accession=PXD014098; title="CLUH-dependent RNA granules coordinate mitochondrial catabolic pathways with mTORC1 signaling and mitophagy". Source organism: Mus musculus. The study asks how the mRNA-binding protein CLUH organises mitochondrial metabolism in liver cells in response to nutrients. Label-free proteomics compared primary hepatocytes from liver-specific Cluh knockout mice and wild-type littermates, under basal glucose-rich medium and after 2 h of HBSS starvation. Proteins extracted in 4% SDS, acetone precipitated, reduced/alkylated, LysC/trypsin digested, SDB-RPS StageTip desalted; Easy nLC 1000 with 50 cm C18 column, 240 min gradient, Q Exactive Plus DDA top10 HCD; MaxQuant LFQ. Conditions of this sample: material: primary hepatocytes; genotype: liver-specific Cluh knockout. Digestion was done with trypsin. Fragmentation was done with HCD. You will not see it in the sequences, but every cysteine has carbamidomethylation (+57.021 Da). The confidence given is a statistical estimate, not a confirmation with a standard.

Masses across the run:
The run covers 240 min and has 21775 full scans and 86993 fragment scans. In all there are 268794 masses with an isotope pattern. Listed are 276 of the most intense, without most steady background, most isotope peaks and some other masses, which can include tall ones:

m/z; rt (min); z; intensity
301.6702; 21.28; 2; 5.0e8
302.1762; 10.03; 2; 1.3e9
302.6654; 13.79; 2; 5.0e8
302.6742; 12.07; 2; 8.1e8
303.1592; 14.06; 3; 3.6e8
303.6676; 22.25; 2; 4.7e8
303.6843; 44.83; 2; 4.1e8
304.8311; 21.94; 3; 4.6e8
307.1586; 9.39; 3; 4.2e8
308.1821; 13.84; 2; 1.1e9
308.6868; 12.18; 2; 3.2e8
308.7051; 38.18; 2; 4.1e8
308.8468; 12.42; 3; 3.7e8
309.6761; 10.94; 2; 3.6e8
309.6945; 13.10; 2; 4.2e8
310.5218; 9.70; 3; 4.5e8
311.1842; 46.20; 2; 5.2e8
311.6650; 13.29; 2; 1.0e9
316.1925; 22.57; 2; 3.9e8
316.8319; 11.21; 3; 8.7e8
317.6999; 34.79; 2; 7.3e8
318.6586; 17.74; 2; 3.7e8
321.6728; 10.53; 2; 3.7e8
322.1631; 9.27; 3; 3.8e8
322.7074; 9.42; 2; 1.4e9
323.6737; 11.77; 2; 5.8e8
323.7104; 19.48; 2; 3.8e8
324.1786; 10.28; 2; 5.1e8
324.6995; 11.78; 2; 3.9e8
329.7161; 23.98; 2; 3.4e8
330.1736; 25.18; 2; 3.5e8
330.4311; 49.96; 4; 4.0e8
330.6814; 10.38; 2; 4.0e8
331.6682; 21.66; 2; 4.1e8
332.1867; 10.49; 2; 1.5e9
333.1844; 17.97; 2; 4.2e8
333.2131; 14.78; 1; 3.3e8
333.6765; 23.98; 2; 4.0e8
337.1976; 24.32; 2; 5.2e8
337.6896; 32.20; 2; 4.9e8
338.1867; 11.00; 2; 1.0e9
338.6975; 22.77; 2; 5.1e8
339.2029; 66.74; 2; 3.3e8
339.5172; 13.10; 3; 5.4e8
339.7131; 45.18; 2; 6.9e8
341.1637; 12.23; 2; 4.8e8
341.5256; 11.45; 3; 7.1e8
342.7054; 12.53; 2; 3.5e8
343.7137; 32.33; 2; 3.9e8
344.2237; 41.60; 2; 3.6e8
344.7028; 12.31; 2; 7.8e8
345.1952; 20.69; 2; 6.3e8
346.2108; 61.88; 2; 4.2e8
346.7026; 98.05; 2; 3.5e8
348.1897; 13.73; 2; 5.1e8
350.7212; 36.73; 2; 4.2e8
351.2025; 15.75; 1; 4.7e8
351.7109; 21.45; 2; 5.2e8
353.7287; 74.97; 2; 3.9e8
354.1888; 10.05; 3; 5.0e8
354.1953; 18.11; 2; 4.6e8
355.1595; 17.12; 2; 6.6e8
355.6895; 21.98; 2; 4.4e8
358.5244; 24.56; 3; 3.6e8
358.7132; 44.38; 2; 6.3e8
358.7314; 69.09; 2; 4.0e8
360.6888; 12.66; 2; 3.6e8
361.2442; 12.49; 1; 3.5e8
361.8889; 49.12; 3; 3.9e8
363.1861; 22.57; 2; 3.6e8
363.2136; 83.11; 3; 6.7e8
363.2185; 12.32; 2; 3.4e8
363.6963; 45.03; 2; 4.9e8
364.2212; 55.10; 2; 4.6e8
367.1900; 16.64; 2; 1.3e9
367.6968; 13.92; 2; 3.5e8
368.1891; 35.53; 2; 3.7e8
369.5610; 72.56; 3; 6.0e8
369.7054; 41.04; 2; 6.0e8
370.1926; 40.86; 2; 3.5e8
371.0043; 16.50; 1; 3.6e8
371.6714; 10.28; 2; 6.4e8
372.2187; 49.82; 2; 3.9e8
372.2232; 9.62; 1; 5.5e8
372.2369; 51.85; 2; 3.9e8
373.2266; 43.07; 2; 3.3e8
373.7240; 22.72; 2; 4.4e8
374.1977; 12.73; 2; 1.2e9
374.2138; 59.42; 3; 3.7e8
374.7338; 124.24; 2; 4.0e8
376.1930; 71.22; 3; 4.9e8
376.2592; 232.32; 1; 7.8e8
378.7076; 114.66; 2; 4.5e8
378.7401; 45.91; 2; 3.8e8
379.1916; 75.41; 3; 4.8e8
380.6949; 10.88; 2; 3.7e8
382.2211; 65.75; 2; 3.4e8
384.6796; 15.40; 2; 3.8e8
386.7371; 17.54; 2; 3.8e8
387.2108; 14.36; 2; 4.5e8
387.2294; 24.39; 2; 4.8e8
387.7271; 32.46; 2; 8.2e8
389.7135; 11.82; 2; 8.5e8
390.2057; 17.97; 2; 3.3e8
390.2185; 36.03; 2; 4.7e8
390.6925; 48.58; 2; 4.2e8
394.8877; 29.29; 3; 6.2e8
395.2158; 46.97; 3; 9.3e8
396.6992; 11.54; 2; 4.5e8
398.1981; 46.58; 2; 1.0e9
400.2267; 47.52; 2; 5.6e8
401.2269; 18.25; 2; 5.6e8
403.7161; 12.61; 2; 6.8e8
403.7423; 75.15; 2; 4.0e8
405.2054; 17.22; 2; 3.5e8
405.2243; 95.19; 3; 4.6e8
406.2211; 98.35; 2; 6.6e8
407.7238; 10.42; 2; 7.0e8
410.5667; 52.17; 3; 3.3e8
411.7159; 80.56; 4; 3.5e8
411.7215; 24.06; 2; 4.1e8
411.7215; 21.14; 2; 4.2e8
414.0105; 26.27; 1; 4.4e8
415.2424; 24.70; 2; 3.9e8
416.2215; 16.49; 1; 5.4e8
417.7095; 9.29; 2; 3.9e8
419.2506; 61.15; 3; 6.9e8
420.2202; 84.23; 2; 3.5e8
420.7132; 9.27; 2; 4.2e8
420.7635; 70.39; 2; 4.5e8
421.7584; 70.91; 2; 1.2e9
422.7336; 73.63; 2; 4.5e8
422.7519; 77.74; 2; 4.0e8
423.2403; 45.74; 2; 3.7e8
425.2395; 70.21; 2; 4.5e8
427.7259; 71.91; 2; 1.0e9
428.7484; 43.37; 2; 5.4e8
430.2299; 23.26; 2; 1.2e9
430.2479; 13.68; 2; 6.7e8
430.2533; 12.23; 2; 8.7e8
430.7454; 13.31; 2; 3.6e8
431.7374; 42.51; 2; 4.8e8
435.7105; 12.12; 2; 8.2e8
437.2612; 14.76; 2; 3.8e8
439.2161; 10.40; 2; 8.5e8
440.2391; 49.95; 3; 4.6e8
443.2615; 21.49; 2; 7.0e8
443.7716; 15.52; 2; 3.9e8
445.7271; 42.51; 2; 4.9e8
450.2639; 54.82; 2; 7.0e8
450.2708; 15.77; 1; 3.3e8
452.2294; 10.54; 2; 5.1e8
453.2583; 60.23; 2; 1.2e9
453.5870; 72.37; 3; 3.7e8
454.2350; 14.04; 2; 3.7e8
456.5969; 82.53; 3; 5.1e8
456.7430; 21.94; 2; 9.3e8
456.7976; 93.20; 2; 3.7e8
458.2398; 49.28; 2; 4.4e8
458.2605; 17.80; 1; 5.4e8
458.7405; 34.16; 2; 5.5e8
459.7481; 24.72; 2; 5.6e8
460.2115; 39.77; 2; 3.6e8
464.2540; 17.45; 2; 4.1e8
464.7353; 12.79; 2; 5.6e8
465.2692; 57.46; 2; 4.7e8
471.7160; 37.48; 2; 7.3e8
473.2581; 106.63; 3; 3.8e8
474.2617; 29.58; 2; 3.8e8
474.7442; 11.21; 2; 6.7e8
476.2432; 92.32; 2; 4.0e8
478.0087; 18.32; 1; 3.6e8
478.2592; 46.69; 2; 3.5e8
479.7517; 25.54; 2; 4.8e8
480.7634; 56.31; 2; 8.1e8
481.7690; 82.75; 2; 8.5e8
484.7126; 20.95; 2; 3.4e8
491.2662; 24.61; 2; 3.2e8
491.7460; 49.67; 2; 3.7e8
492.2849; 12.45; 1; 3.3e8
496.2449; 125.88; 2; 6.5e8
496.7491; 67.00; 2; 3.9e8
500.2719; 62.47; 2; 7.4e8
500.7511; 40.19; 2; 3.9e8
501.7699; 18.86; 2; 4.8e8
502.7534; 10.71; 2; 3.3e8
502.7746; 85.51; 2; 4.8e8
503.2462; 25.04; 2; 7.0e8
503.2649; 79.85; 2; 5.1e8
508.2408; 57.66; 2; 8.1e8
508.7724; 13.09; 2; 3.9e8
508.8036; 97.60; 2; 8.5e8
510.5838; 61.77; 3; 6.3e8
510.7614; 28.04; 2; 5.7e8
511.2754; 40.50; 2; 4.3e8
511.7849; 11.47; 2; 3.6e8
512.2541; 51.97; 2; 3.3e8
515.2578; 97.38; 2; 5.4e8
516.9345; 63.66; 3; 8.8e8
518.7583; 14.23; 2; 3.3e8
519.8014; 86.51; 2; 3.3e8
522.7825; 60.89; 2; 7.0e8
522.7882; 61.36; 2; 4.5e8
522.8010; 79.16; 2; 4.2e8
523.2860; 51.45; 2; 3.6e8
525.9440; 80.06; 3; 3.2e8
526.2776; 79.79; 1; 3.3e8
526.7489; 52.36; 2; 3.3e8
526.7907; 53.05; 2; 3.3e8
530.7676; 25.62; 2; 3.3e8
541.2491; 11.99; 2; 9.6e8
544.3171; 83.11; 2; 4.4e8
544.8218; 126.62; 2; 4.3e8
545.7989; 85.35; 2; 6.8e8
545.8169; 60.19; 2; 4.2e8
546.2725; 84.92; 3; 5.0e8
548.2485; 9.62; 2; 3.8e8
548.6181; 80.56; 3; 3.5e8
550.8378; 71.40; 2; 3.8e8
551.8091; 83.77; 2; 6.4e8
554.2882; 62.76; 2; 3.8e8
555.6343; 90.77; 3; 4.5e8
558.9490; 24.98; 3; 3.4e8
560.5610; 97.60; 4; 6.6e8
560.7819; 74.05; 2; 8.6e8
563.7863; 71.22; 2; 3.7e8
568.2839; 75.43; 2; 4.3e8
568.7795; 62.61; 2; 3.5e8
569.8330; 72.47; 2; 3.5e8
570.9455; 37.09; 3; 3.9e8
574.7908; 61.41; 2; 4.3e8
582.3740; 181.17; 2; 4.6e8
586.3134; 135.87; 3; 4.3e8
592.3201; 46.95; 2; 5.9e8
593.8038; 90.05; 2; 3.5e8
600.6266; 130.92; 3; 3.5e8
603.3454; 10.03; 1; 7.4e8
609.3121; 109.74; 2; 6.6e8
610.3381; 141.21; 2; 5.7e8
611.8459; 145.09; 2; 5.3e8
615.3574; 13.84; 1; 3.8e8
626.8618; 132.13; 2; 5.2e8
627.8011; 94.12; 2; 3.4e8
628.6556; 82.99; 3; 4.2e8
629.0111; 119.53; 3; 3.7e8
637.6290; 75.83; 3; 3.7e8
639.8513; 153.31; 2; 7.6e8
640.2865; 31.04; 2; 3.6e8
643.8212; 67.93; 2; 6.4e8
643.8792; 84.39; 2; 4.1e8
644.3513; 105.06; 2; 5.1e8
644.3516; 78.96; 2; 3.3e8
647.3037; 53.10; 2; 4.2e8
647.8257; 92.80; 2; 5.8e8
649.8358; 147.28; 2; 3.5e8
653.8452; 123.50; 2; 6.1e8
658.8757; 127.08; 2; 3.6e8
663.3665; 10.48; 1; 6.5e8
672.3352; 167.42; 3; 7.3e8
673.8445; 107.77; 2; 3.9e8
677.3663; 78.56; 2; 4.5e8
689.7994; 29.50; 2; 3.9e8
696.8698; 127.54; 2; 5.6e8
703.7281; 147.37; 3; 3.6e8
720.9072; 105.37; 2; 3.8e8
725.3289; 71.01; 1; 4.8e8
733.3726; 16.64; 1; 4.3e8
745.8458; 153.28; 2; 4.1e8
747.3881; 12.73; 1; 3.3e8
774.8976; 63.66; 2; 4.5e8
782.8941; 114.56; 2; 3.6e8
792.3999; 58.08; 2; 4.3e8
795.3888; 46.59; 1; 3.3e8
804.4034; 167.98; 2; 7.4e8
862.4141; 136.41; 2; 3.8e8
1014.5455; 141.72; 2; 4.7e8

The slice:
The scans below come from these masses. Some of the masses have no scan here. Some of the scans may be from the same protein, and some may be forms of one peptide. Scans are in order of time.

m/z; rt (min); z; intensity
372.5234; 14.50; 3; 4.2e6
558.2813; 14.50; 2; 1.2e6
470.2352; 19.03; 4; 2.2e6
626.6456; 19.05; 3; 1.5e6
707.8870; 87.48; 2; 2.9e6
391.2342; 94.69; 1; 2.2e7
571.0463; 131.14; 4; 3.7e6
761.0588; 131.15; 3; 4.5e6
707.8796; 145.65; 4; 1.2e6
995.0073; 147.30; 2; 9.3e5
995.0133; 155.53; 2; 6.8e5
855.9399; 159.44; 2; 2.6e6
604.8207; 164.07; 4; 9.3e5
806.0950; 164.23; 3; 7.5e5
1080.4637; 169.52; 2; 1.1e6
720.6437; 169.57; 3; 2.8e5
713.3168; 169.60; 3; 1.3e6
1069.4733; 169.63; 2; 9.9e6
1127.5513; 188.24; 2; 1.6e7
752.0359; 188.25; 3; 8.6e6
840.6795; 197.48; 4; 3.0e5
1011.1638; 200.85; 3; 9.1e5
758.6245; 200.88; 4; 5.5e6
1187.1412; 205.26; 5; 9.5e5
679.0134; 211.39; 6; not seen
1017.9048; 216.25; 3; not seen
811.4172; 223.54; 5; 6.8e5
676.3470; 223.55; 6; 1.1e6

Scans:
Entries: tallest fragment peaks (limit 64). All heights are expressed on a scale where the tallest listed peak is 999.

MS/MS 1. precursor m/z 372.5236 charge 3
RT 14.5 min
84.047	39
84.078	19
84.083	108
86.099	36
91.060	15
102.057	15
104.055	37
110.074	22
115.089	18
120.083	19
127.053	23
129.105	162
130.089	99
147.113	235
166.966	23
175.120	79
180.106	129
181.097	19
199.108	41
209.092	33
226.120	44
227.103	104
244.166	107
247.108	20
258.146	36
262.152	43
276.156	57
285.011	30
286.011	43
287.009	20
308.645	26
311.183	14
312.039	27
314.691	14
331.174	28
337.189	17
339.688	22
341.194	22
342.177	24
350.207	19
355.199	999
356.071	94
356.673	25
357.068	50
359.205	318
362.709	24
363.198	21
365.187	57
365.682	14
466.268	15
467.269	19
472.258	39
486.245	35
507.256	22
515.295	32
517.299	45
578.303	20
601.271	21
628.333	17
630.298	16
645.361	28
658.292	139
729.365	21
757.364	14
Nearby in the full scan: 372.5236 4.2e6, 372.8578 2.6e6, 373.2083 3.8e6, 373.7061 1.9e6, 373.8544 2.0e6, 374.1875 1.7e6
Peak labels: 175.120 = y1+; 262.152 = y2+; 359.205 = y3+; 180.106 = y3++; 515.295 = y5+; 337.189 = y7++; 472.258 = y9++; 601.271 = b6+; 658.292 = b7+; 757.364 = b8+; 341.194 = y3-H2O+; 342.177 = y3-NH3+; 630.298 = a7+; 729.365 = a8+
Peptide call: GDNRSAGVPSR
Confidence: high
Protein: Polypyrimidine tract-binding protein 1 (Ptbp1, P17225)

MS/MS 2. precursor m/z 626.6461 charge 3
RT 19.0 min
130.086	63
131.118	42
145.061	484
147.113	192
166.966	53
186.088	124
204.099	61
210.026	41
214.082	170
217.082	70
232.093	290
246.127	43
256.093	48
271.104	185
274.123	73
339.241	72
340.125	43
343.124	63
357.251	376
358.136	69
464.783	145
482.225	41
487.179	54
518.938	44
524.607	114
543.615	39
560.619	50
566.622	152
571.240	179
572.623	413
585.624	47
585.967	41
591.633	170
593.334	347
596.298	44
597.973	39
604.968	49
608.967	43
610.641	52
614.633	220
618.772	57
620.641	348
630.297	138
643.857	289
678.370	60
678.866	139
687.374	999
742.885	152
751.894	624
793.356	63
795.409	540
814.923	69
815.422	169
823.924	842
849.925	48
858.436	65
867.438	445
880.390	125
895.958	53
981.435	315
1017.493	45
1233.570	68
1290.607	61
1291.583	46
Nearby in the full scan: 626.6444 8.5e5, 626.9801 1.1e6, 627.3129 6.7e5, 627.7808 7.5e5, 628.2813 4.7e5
Peak labels: 147.113 = y1+; 357.251 = y3+; 464.783 = y8++; 593.334 = y11++; 643.857 = y12++; 687.374 = y13++; 751.894 = y14++; 795.409 = y15++; 823.924 = y16++; 867.438 = y17++; 145.061 = b2+; 232.093 = b3+; 130.086 = y1-NH3+; 339.241 = y3-H2O+; 678.370 = y13-H2O++; 678.866 = y13-NH3++; 742.885 = y14-H2O++; 814.923 = y16-H2O++; 858.436 = y17-H2O++; 214.082 = b3-H2O+; 271.104 = b4-H2O+; 358.136 = b5-H2O+; 487.179 = b6-H2O+; 204.099 = a3+; 620.641 = precursor-H2O+++; 217.082 = SE internal
Peptide call: SGSGSESTGAEERSAKPIK
Confidence: high
Protein: E3 ubiquitin-protein ligase TRIP12 (Trip12, G5E870)

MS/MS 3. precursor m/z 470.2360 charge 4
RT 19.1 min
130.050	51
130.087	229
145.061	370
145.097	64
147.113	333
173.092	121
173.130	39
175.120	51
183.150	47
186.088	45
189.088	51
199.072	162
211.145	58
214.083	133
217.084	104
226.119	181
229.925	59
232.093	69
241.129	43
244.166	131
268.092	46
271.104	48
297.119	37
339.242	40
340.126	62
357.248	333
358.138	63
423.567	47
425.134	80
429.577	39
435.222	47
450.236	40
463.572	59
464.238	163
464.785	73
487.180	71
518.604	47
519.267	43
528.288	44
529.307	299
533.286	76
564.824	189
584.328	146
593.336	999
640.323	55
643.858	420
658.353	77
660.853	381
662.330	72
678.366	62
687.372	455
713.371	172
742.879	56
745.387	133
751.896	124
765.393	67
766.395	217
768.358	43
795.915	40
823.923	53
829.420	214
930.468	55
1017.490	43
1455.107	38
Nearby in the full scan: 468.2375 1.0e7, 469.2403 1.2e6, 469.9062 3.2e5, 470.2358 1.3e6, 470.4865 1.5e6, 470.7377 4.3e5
The same neutral mass as scan 2, in a different charge state and at about the same time. Shared peaks include scan 2's y1+, y3+, y8++, y11++, y12++, y13++, y14++ and y16++.
Peak labels: 147.113 = y1+; 357.248 = y3+; 464.785 = y8++; 529.307 = y9++; 564.824 = y10++; 593.336 = y11++; 643.858 = y12++; 429.577 = y12+++; 687.372 = y13++; 751.896 = y14++; 823.923 = y16++; 145.061 = b2+; 232.093 = b3+; 130.087 = y1-NH3+; 339.242 = y3-H2O+; 584.328 = y11-H2O++; 678.366 = y13-H2O++; 214.083 = b3-H2O+; 271.104 = b4-H2O+; 358.138 = b5-H2O+; 487.180 = b6-H2O+; 183.150 = PI-CO internal; 189.088 = ST internal; 199.072 = SE-H2O internal; 211.145 = PI internal; 217.084 = SE internal
Peptide call: SGSGSESTGAEERSAKPIK
Confidence: high
Protein: E3 ubiquitin-protein ligase TRIP12 (Trip12, G5E870)

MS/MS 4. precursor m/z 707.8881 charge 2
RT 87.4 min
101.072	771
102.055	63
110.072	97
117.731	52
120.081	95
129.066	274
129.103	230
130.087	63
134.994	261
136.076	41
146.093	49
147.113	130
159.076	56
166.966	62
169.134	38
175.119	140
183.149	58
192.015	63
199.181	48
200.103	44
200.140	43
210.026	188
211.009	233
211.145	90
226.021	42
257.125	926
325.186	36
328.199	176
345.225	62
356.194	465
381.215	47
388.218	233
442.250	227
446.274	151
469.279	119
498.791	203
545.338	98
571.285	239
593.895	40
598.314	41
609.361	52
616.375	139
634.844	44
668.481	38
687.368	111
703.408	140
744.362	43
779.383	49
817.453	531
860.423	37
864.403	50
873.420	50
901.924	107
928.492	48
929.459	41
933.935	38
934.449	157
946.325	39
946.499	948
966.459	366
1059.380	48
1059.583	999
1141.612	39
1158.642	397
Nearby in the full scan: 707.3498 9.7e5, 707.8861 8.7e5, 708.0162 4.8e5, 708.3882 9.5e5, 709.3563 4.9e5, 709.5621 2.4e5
Peak labels: none made
Peptide call: none found

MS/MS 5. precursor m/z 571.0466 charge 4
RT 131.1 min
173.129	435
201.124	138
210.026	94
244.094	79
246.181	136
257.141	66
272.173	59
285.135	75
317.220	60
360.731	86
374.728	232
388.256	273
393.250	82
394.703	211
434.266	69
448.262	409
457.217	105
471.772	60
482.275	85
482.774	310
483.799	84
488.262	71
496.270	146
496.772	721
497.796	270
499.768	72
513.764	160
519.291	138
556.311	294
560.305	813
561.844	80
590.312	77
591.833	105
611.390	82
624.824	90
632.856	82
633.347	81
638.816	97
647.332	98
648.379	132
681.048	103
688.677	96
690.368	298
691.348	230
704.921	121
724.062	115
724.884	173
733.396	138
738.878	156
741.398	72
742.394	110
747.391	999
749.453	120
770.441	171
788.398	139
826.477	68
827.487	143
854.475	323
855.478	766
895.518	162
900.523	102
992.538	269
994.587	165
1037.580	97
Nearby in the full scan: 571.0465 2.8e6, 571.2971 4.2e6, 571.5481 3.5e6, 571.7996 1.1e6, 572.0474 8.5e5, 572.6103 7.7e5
Peak labels: 317.220 = y3+; 388.256 = y4+; 560.305 = y6+; 691.348 = y7+; 788.398 = y8+; 394.703 = y8++; 201.124 = b2+; 900.523 = b8+; 1037.580 = b9+; 519.291 = b9++; 632.856 = b11++; 690.368 = b12++; 747.391 = b13++; 738.878 = b13-NH3++; 173.129 = a2+; 244.094 = GDA internal
Peptide call: SLSTLRELHLNDNPMGDAGLK
Confidence: high
Protein: Ribonuclease inhibitor (Rnh1, Q91VI7)

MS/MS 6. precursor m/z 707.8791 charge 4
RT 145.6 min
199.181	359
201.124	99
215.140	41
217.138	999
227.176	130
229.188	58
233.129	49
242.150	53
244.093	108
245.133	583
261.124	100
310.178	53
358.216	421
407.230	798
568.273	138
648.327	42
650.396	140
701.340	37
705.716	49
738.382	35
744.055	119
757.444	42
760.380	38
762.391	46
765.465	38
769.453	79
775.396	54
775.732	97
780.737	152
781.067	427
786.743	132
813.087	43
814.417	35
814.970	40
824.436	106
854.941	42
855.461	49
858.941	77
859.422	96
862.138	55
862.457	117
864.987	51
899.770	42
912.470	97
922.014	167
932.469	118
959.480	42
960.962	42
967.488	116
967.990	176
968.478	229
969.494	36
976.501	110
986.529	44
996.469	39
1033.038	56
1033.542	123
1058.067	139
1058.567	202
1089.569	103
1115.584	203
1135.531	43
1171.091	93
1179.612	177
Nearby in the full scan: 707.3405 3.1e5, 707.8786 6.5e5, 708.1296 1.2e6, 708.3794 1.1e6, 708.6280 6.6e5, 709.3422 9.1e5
Peak labels: 310.178 = y2+; 407.230 = y3+; 650.396 = y11++; 757.444 = y13++; 864.987 = y15++; 922.014 = y16++; 1058.067 = y19++; 705.716 = y19+++; 1115.584 = y20++; 744.055 = y20+++; 1179.612 = y21++; 786.743 = y21+++; 824.436 = y22+++; 862.138 = y23+++; 245.133 = b2+; 358.216 = b3+; 1171.091 = y21-NH3++; 968.478 = b9-H2O+; 217.138 = a2+; 199.181 = IL-CO internal; 227.176 = IL internal; 233.129 = PY-CO internal; 242.150 = IQ internal; 244.093 = QD internal; 261.124 = PY internal; 1058.567 = y19++ isotope
Peptide call: MILIQDGSQNTNVDKPLRIIGDPYK
Confidence: fairly high
Protein: Far upstream element-binding protein 2 (Khsrp, Q3U0V1)

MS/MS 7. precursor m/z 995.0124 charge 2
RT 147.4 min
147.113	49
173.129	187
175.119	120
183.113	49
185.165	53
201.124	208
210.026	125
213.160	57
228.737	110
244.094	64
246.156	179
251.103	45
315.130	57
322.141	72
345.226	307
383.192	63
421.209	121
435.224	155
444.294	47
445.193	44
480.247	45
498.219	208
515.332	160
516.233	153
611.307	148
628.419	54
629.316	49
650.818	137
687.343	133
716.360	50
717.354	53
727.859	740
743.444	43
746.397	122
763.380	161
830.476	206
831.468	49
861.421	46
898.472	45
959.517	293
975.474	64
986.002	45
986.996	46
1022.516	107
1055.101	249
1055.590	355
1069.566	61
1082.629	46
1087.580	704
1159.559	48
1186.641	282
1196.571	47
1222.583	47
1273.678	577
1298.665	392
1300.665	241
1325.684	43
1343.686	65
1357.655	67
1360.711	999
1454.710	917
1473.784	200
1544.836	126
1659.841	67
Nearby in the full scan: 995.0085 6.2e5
Peak labels: 175.119 = y1+; 246.156 = y2+; 345.226 = y3+; 444.294 = y4+; 515.332 = y5+; 628.419 = y6+; 743.444 = y7+; 830.476 = y8+; 959.517 = y9+; 1087.580 = y10+; 1186.641 = y11+; 1273.678 = y12+; 1360.711 = y13+; 1473.784 = y14+; 1544.836 = y15+; 1659.841 = y16+; 201.124 = b2+; 445.193 = b4+; 516.233 = b5+; 629.316 = b6+; 1159.559 = b11+; 1069.566 = y10-H2O+; 1343.686 = y13-NH3+; 183.113 = b2-H2O+; 498.219 = b5-H2O+; 611.307 = b6-H2O+; 173.129 = a2+; 986.002 = precursor-H2O++
Peptide call: TVQ[Deamidated]DALSSVQESDIAVVAR
Confidence: high
Protein: Apolipoprotein C-III (Apoc3, P33622)

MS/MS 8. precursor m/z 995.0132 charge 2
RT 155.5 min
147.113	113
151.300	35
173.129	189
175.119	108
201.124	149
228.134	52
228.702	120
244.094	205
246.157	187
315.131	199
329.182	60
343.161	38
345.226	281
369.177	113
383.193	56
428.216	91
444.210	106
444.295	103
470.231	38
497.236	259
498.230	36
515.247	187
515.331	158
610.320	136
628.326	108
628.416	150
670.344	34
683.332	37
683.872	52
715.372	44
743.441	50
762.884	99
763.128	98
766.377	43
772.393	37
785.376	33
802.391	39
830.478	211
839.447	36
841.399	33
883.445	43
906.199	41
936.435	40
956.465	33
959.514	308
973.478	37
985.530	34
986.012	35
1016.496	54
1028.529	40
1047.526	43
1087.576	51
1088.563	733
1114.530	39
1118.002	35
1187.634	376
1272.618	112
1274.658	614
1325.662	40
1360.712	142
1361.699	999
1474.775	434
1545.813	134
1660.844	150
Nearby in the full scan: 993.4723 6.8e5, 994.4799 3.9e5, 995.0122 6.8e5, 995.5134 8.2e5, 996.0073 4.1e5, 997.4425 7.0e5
The same precursor as scan 7, but 8 min later. A modification may sit on another residue here, which would move the fragments between the two sites. The peaks in common include that scan's y2+, y3+, y4+, y5+, y6+, y7+, y8+ and y9+.
Peak labels: 175.119 = y1+; 246.157 = y2+; 345.226 = y3+; 444.295 = y4+; 515.331 = y5+; 628.416 = y6+; 743.441 = y7+; 830.478 = y8+; 959.514 = y9+; 1088.563 = y10+; 1187.634 = y11+; 1274.658 = y12+; 1361.699 = y13+; 1474.775 = y14+; 1545.813 = y15+; 1660.844 = y16+; 201.124 = b2+; 329.182 = b3+; 444.210 = b4+; 515.247 = b5+; 628.326 = b6+; 715.372 = b7+; 802.391 = b8+; 497.236 = b5-H2O+; 610.320 = b6-H2O+; 785.376 = b8-NH3+; 883.445 = b9-H2O+; 173.129 = a2+; 986.012 = precursor-H2O++; 228.134 = VQ internal; 244.094 = QD internal; 315.131 = QDA internal; 343.161 = VQD internal; 428.216 = QDAL internal
Peptide call: TVQDALSSVQ[Deamidated]ESDIAVVAR
Confidence: high
Protein: Apolipoprotein C-III (Apoc3, P33622)

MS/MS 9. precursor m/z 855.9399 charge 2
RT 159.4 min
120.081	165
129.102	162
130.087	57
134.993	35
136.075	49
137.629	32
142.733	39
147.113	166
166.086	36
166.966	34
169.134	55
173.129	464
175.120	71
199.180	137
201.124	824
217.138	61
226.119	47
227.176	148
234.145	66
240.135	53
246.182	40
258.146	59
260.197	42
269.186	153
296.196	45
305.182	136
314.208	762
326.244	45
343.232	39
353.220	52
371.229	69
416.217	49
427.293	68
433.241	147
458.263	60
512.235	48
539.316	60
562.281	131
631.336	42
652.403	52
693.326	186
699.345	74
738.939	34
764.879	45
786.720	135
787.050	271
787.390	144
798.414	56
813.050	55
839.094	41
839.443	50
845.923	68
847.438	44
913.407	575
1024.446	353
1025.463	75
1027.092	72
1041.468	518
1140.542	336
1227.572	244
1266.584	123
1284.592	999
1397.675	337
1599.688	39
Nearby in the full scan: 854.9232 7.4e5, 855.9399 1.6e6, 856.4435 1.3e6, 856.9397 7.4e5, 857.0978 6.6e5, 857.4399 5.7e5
Peak labels: 147.113 = y1+; 234.145 = y2+; 305.182 = y3+; 433.241 = y4+; 562.281 = y5+; 693.326 = y6+; 913.407 = y8+; 1041.468 = y9+; 1140.542 = y10+; 1227.572 = y11+; 1284.592 = y12+; 1397.675 = y13+; 699.345 = y13++; 201.124 = b2+; 314.208 = b3+; 427.293 = b4+; 129.102 = y1-H2O+; 130.087 = y1-NH3+; 416.217 = y4-NH3+; 1024.446 = y9-NH3+; 512.235 = y9-H2O++; 1266.584 = y12-H2O+; 296.196 = b3-H2O+; 652.403 = b7-H2O+; 173.129 = a2+; 199.180 = LL-CO internal; 227.176 = LL internal; 240.135 = LGS-H2O internal; 258.146 = LGS internal; 371.229 = LLGS internal; 136.075 = Imm-Y
Peptide call: SLLLGSVQGYMEQASK
Confidence: high
Protein: Apolipoprotein C-III (Apoc3, P33622)

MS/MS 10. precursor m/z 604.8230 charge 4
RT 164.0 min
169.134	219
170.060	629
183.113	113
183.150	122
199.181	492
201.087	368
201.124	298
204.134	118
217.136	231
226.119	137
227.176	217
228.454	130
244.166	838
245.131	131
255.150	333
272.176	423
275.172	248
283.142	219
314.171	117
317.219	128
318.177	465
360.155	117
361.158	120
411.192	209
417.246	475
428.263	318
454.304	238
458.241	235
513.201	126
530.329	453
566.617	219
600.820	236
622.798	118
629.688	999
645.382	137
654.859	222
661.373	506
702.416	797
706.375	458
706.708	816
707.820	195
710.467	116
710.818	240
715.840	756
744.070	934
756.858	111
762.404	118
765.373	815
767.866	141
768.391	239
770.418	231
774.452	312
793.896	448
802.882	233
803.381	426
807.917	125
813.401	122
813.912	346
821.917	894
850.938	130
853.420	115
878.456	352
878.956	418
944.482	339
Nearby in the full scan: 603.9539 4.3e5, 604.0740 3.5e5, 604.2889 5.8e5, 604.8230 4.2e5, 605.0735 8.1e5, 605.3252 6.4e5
Peak labels: 318.177 = y3+; 417.246 = y4+; 530.329 = y5+; 661.373 = y6+; 774.452 = y7+; 629.688 = y17+++; 706.375 = y19+++; 744.070 = y20+++; 715.840 = b12++; 765.373 = b13++; 821.917 = b14++; 878.456 = b15++; 807.917 = y15-NH3++; 756.858 = b13-NH3++; 813.401 = b14-NH3++; 272.176 = a2+; 706.708 = y19+++ isotope; 878.956 = b15++ isotope
Peptide call: WIDDVRTERGSDVIIMLVGNK
Confidence: high
Protein: Ras-related protein Rab-6A (Rab6a, P35279) (or a close relative)

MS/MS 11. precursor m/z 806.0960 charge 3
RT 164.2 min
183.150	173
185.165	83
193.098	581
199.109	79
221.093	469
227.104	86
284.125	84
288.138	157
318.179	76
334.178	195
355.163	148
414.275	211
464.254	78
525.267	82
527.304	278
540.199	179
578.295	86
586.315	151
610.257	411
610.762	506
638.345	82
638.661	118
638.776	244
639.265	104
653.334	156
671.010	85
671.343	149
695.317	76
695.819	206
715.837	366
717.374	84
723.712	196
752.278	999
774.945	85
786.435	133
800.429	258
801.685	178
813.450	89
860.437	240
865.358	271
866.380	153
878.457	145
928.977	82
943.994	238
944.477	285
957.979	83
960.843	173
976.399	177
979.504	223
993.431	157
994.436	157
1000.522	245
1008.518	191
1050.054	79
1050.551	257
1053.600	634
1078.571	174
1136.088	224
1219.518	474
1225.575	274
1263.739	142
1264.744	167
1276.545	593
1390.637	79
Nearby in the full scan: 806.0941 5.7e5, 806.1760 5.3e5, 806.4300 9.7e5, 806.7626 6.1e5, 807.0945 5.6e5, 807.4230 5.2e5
Same neutral mass as scan 10, in a different charge state and at about the same time. Recurring here: that scan's b12++, b15++ and y3+.
Peak labels: 318.179 = y3+; 715.837 = b12++; 878.457 = b15++; 1000.522 = b17++; 1050.054 = b18++; 1078.571 = b19++; 1050.551 = y19-NH3++; 800.429 = precursor-NH3+++
Peptide call: WIDDVRTERGSDVIIMLVGNK
Confidence: fairly high
Protein: Ras-related protein Rab-6A (Rab6a, P35279) (or a close relative)

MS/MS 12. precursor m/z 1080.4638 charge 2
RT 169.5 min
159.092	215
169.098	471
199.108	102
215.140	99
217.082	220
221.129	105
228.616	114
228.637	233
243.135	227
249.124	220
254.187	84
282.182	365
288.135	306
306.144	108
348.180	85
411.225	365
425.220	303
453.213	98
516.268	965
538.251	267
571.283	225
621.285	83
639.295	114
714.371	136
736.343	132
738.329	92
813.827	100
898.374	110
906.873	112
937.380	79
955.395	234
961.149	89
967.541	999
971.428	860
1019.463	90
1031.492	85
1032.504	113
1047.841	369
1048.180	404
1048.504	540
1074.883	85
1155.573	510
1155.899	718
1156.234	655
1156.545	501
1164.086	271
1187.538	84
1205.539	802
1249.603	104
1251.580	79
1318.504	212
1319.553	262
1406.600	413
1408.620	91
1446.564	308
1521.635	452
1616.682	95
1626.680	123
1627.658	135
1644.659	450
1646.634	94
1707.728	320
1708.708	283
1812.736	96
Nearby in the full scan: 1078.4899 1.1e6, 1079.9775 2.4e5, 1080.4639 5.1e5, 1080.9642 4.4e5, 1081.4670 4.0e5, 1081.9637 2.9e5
Peak labels: 348.180 = y3+; 516.268 = y5+; 714.371 = y7+; 1205.539 = y11+; 1406.600 = y13+; 1521.635 = y14+; 1707.728 = y15+; 249.124 = b2+; 306.144 = b3+; 453.213 = b4+; 639.295 = b5+; 955.395 = b8+; 1318.504 = b11+; 1446.564 = b12+; 1644.659 = b14+; 1812.736 = b16+; 217.082 = y2-H2O+; 1187.538 = y11-H2O+; 288.135 = b3-H2O+; 621.285 = b5-H2O+; 937.380 = b8-H2O+; 1627.658 = b14-NH3+; 221.129 = a2+; 425.220 = a4+; 282.182 = PAI internal; 411.225 = PAIE internal; 159.092 = Imm-W
Peptide call: FTGFWDSNPEDQPTPAIES with a sodium ion in place of a proton (+21.982 Da) (unlocalised)
Confidence: fairly high
Protein: Apolipoprotein C-III (Apoc3, P33622)

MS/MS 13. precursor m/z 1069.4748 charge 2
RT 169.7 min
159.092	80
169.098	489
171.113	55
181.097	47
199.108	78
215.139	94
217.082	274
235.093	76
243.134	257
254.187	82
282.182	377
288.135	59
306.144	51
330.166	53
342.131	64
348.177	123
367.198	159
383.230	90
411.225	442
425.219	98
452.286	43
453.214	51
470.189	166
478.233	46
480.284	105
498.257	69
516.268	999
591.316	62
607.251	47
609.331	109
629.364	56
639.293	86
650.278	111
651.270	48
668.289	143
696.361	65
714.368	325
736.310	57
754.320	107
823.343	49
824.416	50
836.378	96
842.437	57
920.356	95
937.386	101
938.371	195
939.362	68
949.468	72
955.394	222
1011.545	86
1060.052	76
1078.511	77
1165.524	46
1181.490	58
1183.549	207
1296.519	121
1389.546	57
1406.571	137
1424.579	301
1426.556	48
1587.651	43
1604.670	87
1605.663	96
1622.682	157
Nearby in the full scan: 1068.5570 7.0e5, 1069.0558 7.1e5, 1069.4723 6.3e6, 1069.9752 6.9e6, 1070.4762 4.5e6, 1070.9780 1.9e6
Against scan 12, this peptide measures about 21.98 Da lighter. The peaks in common include scan 12's b3+, b4+, b5+, b8+, y3+, y5+ and y7+. Moved by the same mass: that scan's b11+ to 1296.519, b12+ to 1424.579, b14+ to 1622.682, y11+ to 1183.549.
Peak labels: 235.093 = y2+; 348.177 = y3+; 516.268 = y5+; 714.368 = y7+; 1183.549 = y11+; 306.144 = b3+; 453.214 = b4+; 639.293 = b5+; 754.320 = b6+; 955.394 = b8+; 1181.490 = b10+; 1296.519 = b11+; 1424.579 = b12+; 1622.682 = b14+; 217.082 = y2-H2O+; 330.166 = y3-H2O+; 498.257 = y5-H2O+; 696.361 = y7-H2O+; 824.416 = y8-H2O+; 288.135 = b3-H2O+; 736.310 = b6-H2O+; 823.343 = b7-H2O+; 937.386 = b8-H2O+; 938.371 = b8-NH3+; 1406.571 = b12-H2O+; 1604.670 = b14-H2O+; 1605.663 = b14-NH3+; 425.219 = a4+; 169.098 = PA internal; 171.113 = PT-CO internal; 181.097 = PT-H2O internal; 199.108 = PT internal; 215.139 = IE-CO internal; 243.134 = IE internal; 282.182 = PAI internal; 342.131 = PED internal; 367.198 = PTPA internal; 383.230 = TPAI internal; 411.225 = PAIE internal; 470.189 = PEDQ internal; 480.284 = PTPAI internal; 668.289 = PEDQPT internal; 159.092 = Imm-W
Peptide call: FTGFWDSNPEDQPTPAIES
Confidence: high
Protein: Apolipoprotein C-III (Apoc3, P33622)

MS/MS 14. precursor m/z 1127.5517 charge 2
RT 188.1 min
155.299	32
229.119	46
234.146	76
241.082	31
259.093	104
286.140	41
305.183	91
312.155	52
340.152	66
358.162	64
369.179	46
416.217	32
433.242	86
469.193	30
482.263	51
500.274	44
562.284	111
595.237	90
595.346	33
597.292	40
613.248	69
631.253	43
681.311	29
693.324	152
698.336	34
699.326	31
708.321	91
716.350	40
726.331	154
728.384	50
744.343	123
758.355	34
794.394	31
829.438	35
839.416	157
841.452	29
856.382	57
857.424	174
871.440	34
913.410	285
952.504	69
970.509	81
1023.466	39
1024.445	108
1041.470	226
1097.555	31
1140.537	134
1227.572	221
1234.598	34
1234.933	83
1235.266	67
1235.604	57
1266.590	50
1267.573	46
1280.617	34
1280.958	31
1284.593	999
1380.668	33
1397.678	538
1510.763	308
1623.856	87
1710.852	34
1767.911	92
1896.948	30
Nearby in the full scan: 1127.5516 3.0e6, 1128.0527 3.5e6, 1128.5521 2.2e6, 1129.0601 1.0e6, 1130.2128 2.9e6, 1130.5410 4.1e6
Compared with scan 9, this peptide measures about 543.22 Da heavier. Recurring here: scan 9's y5+, y6+, y8+, y9+, y10+, y11+, y12+ and y13+. Moved by the same mass: that scan's b2+ to 744.343 (b7+ here), b3+ to 857.424 (b8+ here), b4+ to 970.509 (b9+ here).
Peak labels: 234.146 = y2+; 305.183 = y3+; 433.242 = y4+; 562.284 = y5+; 693.324 = y6+; 856.382 = y7+; 913.410 = y8+; 1041.470 = y9+; 1140.537 = y10+; 1227.572 = y11+; 1284.593 = y12+; 1397.678 = y13+; 1510.763 = y14+; 1623.856 = y15+; 1767.911 = y17+; 1896.948 = y18+; 259.093 = b2+; 358.162 = b3+; 631.253 = b6+; 744.343 = b7+; 857.424 = b8+; 970.509 = b9+; 416.217 = y4-NH3+; 1023.466 = y9-H2O+; 1024.445 = y9-NH3+; 1266.590 = y12-H2O+; 1267.573 = y12-NH3+; 241.082 = b2-H2O+; 340.152 = b3-H2O+; 469.193 = b4-H2O+; 613.248 = b6-H2O+; 726.331 = b7-H2O+; 839.416 = b8-H2O+; 952.504 = b9-H2O+; 716.350 = a7+; 829.438 = a8+; 229.119 = EV internal; 286.140 = VEG internal
Peptide call: EEVEGSLLLGSVQGYMEQASK
Confidence: high
Protein: Apolipoprotein C-III (Apoc3, P33622)

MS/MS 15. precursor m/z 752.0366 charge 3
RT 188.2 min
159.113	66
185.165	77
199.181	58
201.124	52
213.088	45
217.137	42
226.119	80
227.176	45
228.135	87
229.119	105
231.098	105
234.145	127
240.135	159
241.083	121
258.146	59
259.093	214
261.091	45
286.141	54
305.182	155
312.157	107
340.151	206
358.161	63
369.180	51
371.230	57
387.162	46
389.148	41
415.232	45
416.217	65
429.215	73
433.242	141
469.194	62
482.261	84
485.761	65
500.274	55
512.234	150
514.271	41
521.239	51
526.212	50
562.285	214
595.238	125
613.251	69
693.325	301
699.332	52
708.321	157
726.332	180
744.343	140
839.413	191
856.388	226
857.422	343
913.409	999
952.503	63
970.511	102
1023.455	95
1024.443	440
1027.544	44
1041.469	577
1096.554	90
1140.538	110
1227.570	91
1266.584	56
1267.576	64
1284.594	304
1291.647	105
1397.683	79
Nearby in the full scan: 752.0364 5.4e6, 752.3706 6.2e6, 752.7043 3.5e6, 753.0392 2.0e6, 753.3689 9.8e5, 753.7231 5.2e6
Same neutral mass as scan 14, in a different charge state and at about the same time. Shared peaks include that scan's y6+, y7+, y8+, y9+, y10+, y11+, y12+ and y13+.
Peak labels: 234.145 = y2+; 305.182 = y3+; 433.242 = y4+; 562.285 = y5+; 693.325 = y6+; 856.388 = y7+; 913.409 = y8+; 1041.469 = y9+; 521.239 = y9++; 1140.538 = y10+; 1227.570 = y11+; 1284.594 = y12+; 1397.683 = y13+; 259.093 = b2+; 358.161 = b3+; 744.343 = b7+; 857.422 = b8+; 970.511 = b9+; 415.232 = y4-H2O+; 416.217 = y4-NH3+; 1023.455 = y9-H2O+; 1024.443 = y9-NH3+; 512.234 = y9-H2O++; 1266.584 = y12-H2O+; 1267.576 = y12-NH3+; 241.083 = b2-H2O+; 340.151 = b3-H2O+; 469.194 = b4-H2O+; 526.212 = b5-H2O+; 613.251 = b6-H2O+; 726.332 = b7-H2O+; 839.413 = b8-H2O+; 952.503 = b9-H2O+; 1096.554 = b11-H2O+; 231.098 = a2+; 199.181 = LL-CO internal; 201.124 = SL internal; 227.176 = LL internal; 228.135 = VQ internal; 229.119 = EV internal; 240.135 = GSL-H2O internal; 258.146 = GSL internal; 261.091 = ME internal; 286.141 = VEG internal; 371.230 = GSLL internal; 389.148 = MEQ internal
Peptide call: EEVEGSLLLGSVQGYMEQASK
Confidence: high
Protein: Apolipoprotein C-III (Apoc3, P33622)

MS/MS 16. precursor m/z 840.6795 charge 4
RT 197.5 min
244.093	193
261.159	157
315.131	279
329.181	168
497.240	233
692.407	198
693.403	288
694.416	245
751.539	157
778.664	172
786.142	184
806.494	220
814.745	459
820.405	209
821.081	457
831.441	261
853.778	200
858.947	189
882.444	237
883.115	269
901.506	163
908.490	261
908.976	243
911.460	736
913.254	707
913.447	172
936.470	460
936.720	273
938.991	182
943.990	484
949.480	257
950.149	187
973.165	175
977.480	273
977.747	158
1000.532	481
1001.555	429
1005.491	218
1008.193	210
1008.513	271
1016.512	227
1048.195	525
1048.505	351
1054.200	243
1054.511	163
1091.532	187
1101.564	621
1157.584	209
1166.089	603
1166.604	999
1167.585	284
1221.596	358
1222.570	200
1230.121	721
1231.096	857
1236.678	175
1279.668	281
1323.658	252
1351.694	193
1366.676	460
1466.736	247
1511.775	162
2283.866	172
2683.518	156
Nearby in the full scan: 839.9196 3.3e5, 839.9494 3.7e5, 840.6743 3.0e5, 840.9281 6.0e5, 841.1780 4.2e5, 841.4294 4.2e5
Peak labels: 901.506 = y7+; 1016.512 = y8+; 858.947 = y14++; 908.490 = y15++; 943.990 = y16++; 1000.532 = y17++; 1101.564 = y19++; 1166.089 = y20++; 820.405 = y21+++; 1279.668 = y22++; 882.444 = y23+++; 1366.676 = y24++; 911.460 = y24+++; 329.181 = b3+; 1230.121 = b23++; 1157.584 = y20-NH3++; 497.240 = b5-H2O+; 1005.491 = b20-NH3++; 1221.596 = b23-NH3++; 315.131 = QDA internal
Peptide call: TVQDALSSVQESDIAVVARGWMDNHFRSLK
Confidence: fairly high
Protein: a variant or close relative of Apolipoprotein C-III (Apoc3, P33622)

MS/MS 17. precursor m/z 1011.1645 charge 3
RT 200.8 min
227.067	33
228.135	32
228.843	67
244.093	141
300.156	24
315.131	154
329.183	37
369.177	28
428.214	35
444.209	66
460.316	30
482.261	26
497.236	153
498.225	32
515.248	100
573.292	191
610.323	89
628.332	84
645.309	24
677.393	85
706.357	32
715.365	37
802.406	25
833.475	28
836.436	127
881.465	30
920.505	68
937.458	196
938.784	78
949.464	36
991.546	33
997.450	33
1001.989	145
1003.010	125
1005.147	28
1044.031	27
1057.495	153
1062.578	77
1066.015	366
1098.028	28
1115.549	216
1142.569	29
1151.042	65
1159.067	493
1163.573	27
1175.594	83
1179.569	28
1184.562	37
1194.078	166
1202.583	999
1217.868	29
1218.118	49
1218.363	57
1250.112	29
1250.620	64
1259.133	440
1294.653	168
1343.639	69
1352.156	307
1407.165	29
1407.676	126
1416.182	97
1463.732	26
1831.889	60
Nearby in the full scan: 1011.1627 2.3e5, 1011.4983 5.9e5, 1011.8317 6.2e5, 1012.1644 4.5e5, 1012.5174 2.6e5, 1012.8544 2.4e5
Compared with scan 16, the neutral mass is about 328.22 Da lighter. The peaks in common include scan 16's b3+. Shifted by that mass, divided by the ion's charge: that scan's y7+ to 573.292 (y4+ here), y17++ to 836.436 (y14++ here), y19++ to 937.458 (y16++ here), y20++ to 1001.989 (y17++ here), y22++ to 1115.549 (y19++ here).
Peak labels: 573.292 = y4+; 645.309 = y10++; 836.436 = y14++; 937.458 = y16++; 1001.989 = y17++; 1066.015 = y18++; 1115.549 = y19++; 1159.067 = y20++; 1202.583 = y21++; 1259.133 = y22++; 1294.653 = y23++; 1352.156 = y24++; 1416.182 = y25++; 329.183 = b3+; 444.209 = b4+; 515.248 = b5+; 628.332 = b6+; 715.365 = b7+; 802.406 = b8+; 1057.495 = y18-NH3++; 1194.078 = y21-NH3++; 1250.112 = y22-H2O++; 1250.620 = y22-NH3++; 1343.639 = y24-NH3++; 1407.165 = y25-H2O++; 1407.676 = y25-NH3++; 497.236 = b5-H2O+; 498.225 = b5-NH3+; 610.323 = b6-H2O+; 1163.573 = b22-H2O++; 228.135 = VQ internal; 244.093 = QD internal; 300.156 = DAL internal; 315.131 = QDA internal; 428.214 = QDAL internal
Peptide call: TVQDALSSVQESDIAVVARGWMDNHFR
Confidence: high
Protein: Apolipoprotein C-III (Apoc3, P33622)

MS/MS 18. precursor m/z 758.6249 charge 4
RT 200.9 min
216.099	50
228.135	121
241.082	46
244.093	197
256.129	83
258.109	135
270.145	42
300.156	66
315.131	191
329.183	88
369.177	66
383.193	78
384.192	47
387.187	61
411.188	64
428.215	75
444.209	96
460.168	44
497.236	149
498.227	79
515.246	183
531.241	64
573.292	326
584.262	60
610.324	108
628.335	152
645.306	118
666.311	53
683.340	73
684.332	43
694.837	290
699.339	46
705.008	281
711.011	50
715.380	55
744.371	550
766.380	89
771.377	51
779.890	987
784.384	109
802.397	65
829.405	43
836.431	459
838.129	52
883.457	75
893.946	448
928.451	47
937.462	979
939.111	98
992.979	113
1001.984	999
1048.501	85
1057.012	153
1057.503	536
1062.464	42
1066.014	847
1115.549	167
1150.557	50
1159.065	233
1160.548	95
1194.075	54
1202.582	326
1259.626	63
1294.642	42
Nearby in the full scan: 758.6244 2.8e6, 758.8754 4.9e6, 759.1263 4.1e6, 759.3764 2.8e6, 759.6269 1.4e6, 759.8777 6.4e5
Same neutral mass as scan 17, in a different charge state and at about the same time. The peaks in common include scan 17's y14++, y16++, y17++, y18++, y19++, y20++, y21++ and y23++.
Peak labels: 573.292 = y4+; 1062.464 = y8+; 645.306 = y10++; 694.837 = y11++; 744.371 = y12++; 779.890 = y13++; 836.431 = y14++; 893.946 = y15++; 937.462 = y16++; 1001.984 = y17++; 1066.014 = y18++; 711.011 = y18+++; 1115.549 = y19++; 1159.065 = y20++; 1202.582 = y21++; 1294.642 = y23++; 329.183 = b3+; 444.209 = b4+; 515.246 = b5+; 628.335 = b6+; 802.397 = b8+; 771.377 = y13-NH3++; 928.451 = y16-H2O++; 992.979 = y17-H2O++; 1057.012 = y18-H2O++; 1057.503 = y18-NH3++; 1150.557 = y20-NH3++; 1194.075 = y21-NH3++; 497.236 = b5-H2O+; 610.324 = b6-H2O+; 784.384 = b8-H2O+; 883.457 = b9-H2O+; 216.099 = QD-CO internal; 228.135 = VQ internal; 244.093 = QD internal; 258.109 = QE internal; 300.156 = DAL internal; 315.131 = QDA internal; 387.187 = DALS internal; 428.215 = QDAL internal; 460.168 = QESD internal
Peptide call: TVQDALSSVQESDIAVVARGWMDNHFR
Confidence: high
Protein: Apolipoprotein C-III (Apoc3, P33622)

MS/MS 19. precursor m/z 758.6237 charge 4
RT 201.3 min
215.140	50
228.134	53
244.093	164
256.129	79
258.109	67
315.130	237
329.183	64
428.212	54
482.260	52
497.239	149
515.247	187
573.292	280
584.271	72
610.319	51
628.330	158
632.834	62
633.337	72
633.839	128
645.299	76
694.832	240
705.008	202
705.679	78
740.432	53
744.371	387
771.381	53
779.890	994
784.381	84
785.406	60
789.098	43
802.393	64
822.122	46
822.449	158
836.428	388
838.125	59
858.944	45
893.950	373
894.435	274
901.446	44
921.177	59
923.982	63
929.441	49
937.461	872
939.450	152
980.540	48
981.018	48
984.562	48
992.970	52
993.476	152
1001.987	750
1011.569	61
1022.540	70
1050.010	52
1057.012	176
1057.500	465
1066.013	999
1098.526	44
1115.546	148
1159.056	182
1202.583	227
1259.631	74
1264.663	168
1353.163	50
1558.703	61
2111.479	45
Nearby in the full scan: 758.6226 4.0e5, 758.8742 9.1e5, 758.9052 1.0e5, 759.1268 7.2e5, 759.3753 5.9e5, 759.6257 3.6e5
Same precursor as scan 18 and at about the same time. The peaks in common include scan 18's y14++, y15++, y16++, y17++, y18++, y19++, y20++ and y21++.
Peak labels: 573.292 = y4+; 645.299 = y10++; 694.832 = y11++; 744.371 = y12++; 779.890 = y13++; 836.428 = y14++; 893.950 = y15++; 937.461 = y16++; 1001.987 = y17++; 1066.013 = y18++; 1115.546 = y19++; 1159.056 = y20++; 1202.583 = y21++; 329.183 = b3+; 515.247 = b5+; 628.330 = b6+; 802.393 = b8+; 901.446 = b9+; 771.381 = y13-NH3++; 992.970 = y17-H2O++; 993.476 = y17-NH3++; 1057.012 = y18-H2O++; 1057.500 = y18-NH3++; 497.239 = b5-H2O+; 610.319 = b6-H2O+; 784.381 = b8-H2O+; 228.134 = VQ internal; 244.093 = QD internal; 258.109 = QE internal; 315.130 = QDA internal; 428.212 = QDAL internal
Peptide call: TVQDALSSVQESDIAVVARGWMDNHFR
Confidence: high
Protein: Apolipoprotein C-III (Apoc3, P33622)

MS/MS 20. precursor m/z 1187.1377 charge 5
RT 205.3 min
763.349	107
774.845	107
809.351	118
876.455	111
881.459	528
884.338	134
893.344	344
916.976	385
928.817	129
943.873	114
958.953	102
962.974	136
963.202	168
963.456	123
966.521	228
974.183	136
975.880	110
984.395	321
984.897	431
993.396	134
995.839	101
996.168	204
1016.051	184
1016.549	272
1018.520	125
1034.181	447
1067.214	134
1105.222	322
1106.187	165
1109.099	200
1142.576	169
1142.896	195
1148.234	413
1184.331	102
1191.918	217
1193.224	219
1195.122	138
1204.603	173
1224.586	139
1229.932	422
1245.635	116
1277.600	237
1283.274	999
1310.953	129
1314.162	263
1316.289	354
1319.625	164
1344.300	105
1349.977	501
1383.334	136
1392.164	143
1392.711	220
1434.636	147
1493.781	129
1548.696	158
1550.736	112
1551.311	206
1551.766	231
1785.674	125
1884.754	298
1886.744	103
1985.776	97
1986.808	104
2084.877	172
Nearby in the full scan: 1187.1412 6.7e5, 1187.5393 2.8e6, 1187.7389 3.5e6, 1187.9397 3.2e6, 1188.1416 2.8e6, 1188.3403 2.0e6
Peak labels: none made
Peptide call: unidentified

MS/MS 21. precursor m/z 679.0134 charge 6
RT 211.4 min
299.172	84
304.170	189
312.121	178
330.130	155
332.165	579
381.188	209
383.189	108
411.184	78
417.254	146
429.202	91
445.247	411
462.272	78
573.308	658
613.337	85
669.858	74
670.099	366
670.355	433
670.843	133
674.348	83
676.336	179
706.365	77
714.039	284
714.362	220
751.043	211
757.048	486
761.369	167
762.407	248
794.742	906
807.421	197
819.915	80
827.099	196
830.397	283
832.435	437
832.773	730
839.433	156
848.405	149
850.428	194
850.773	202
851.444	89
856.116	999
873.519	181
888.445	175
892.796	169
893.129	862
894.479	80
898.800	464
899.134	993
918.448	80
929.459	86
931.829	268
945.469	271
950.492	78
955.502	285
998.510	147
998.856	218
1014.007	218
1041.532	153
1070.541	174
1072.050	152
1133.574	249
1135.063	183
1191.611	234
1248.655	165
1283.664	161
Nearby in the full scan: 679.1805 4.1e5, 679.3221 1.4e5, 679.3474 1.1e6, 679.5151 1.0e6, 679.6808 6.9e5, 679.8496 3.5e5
Peak labels: 762.407 = y13++; 819.915 = y14++; 888.445 = y15++; 945.469 = y16++; 1014.007 = y17++; 676.336 = y17+++; 1070.541 = y18++; 714.039 = y18+++; 1135.063 = y19++; 757.048 = y19+++; 1191.611 = y20++; 794.742 = y20+++; 832.435 = y21+++; 1283.664 = y22++; 856.116 = y22+++; 898.800 = y23+++; 931.829 = y24+++; 955.502 = y25+++; 998.510 = y26+++; 1041.532 = y27+++; 332.165 = b3+; 445.247 = b4+; 573.308 = b5+; 761.369 = b7+; 848.405 = b8+; 830.397 = b8-H2O+; 929.459 = b9-H2O+; 304.170 = a3+; 417.254 = a4+; 299.172 = AVQ internal; 312.121 = EEA-H2O internal; 330.130 = EEA internal; 429.202 = VEEA internal; 832.773 = y21+++ isotope; 899.134 = y23+++ isotope
Peptide call: M[Oxidation]ALIQMGSVEEAVQALIELHNHDLGENHHLRVSFSK
Confidence: high
Protein: Polypyrimidine tract-binding protein 1 (Ptbp1, P17225)

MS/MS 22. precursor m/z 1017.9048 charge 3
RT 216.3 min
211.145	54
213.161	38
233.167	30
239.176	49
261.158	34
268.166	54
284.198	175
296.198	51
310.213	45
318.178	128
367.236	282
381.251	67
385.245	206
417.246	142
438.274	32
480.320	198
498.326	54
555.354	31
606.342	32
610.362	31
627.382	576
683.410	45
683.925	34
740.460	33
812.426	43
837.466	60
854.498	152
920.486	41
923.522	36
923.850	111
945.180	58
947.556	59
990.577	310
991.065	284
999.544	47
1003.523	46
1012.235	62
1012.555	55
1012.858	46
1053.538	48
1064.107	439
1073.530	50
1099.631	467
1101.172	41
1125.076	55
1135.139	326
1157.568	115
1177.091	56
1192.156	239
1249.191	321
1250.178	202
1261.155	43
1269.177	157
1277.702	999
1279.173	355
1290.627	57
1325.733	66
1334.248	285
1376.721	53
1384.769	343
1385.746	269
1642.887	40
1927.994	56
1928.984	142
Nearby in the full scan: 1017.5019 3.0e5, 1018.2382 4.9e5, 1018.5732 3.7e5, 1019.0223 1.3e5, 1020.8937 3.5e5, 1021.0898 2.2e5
Peak labels: 261.158 = y2+; 318.178 = y3+; 417.246 = y4+; 627.382 = y6+; 740.460 = y7+; 854.498 = y9+; 683.410 = y13++; 990.577 = y19++; 1064.107 = y20++; 1099.631 = y21++; 1135.139 = y22++; 1192.156 = y23++; 1249.191 = y24++; 1277.702 = y25++; 1334.248 = y26++; 1384.769 = y27++; 284.198 = b3+; 385.245 = b4+; 498.326 = b5+; 555.354 = b6+; 610.362 = y6-NH3+; 1269.177 = y25-NH3++; 1325.733 = y26-NH3++; 367.236 = b4-H2O+; 480.320 = b5-H2O+; 1012.235 = precursor-NH3+++; 211.145 = IP internal; 213.161 = LV internal; 268.166 = GIP internal; 310.213 = PIV internal; 381.251 = GIPI internal
Peptide call: ALVTLGNNAAFSTNQAIIRELGGIPIVGNK
Confidence: high
Protein: Armadillo repeat-containing protein 10 (Armc10, Q9D0L7)

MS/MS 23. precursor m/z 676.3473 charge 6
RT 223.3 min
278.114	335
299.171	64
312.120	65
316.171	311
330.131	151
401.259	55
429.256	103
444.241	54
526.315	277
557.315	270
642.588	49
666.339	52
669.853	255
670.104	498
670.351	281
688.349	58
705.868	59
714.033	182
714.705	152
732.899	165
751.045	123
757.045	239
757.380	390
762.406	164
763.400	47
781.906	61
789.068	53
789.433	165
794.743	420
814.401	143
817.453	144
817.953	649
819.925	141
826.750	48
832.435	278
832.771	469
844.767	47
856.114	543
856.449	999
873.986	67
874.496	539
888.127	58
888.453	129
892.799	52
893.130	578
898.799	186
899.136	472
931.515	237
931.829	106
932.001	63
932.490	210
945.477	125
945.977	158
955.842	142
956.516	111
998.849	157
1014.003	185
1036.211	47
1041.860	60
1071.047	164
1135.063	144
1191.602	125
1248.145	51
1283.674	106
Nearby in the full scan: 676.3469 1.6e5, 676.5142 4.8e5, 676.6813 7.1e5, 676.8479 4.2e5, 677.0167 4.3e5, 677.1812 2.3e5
Compared with scan 21, this peptide measures about 16.00 Da lighter. Recurring here: that scan's y19+++, y20++, y20+++, y21+++, y22++, y22+++, y23+++ and y24+++. Moved by the same mass: scan 21's b3+ to 316.171, b4+ to 429.256, b5+ to 557.315.
Peak labels: 705.868 = y12++; 762.406 = y13++; 819.925 = y14++; 888.453 = y15++; 945.477 = y16++; 1014.003 = y17++; 714.033 = y18+++; 1135.063 = y19++; 757.045 = y19+++; 1191.602 = y20++; 794.743 = y20+++; 1248.145 = y21++; 832.435 = y21+++; 1283.674 = y22++; 856.114 = y22+++; 898.799 = y23+++; 931.829 = y24+++; 316.171 = b3+; 429.256 = b4+; 557.315 = b5+; 688.349 = b6+; 956.516 = y8-NH3+; 670.351 = b6-H2O+; 814.401 = b8-H2O+; 401.259 = a4+; 299.171 = AVQ internal; 312.120 = EEA-H2O internal; 330.131 = EEA internal; 757.380 = y19+++ isotope; 832.771 = y21+++ isotope; 856.449 = y22+++ isotope; 899.136 = y23+++ isotope; 945.977 = y16++ isotope
Peptide call: MALIQMGSVEEAVQALIELHNHDLGENHHLRVSFSK
Confidence: fairly high
Protein: Polypyrimidine tract-binding protein 1 (Ptbp1, P17225)

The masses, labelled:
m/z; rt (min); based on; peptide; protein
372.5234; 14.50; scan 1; GDNRSAGVPSR; Ptbp1
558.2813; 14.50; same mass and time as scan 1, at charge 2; GDNRSAGVPSR; Ptbp1
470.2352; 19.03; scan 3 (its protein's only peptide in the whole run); SGSGSESTGAEERSAKPIK; Trip12 (rests on one peptide)
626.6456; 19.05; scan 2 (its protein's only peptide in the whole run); SGSGSESTGAEERSAKPIK; Trip12 (rests on one peptide)
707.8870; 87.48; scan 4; no label; -
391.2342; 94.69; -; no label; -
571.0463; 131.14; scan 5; SLSTLRELHLNDNPMGDAGLK; Rnh1
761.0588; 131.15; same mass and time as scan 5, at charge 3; SLSTLRELHLNDNPMGDAGLK; Rnh1
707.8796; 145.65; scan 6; MILIQDGSQNTNVDKPLRIIGDPYK; Khsrp
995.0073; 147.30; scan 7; TVQ[Deamidated]DALSSVQESDIAVVAR; Apoc3
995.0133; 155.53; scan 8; TVQDALSSVQ[Deamidated]ESDIAVVAR; Apoc3
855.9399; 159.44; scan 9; SLLLGSVQGYMEQASK; Apoc3
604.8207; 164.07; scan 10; WIDDVRTERGSDVIIMLVGNK; Rab6a (or a close relative)
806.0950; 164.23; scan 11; WIDDVRTERGSDVIIMLVGNK; Rab6a (or a close relative)
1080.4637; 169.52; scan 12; FTGFWDSNPEDQPTPAIES, carrying a sodium ion in place of a proton (+21.982 Da) at an undetermined site; Apoc3
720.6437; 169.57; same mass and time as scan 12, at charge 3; FTGFWDSNPEDQPTPAIES + a sodium ion in place of a proton (+21.982 Da) (site open); Apoc3
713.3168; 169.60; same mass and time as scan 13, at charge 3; FTGFWDSNPEDQPTPAIES; Apoc3
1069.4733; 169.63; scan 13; FTGFWDSNPEDQPTPAIES; Apoc3
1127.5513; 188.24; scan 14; EEVEGSLLLGSVQGYMEQASK; Apoc3
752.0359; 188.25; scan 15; EEVEGSLLLGSVQGYMEQASK; Apoc3
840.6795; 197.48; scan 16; TVQDALSSVQESDIAVVARGWMDNHFRSLK; a variant or close relative of Apoc3
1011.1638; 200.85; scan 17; TVQDALSSVQESDIAVVARGWMDNHFR; Apoc3
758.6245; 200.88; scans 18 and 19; TVQDALSSVQESDIAVVARGWMDNHFR; Apoc3
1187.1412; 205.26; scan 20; no label; -
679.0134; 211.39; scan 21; M[Oxidation]ALIQMGSVEEAVQALIELHNHDLGENHHLRVSFSK; Ptbp1
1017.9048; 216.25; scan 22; ALVTLGNNAAFSTNQAIIRELGGIPIVGNK; Armc10
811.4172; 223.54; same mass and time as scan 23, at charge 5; MALIQMGSVEEAVQALIELHNHDLGENHHLRVSFSK; Ptbp1
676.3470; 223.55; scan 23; MALIQMGSVEEAVQALIELHNHDLGENHHLRVSFSK; Ptbp1

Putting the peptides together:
- Scans 1, 21 and 23: 2 peptides of Polypyrimidine tract-binding protein 1 (Ptbp1, P17225). These scans cover residues 48-58 and 517-552 of its 555 residues.
- Scans 7, 8, 9, 12, 13, 14, 15, 16, 17, 18 and 19: 6 peptides of Apolipoprotein C-III (Apoc3, P33622) or of its close relatives.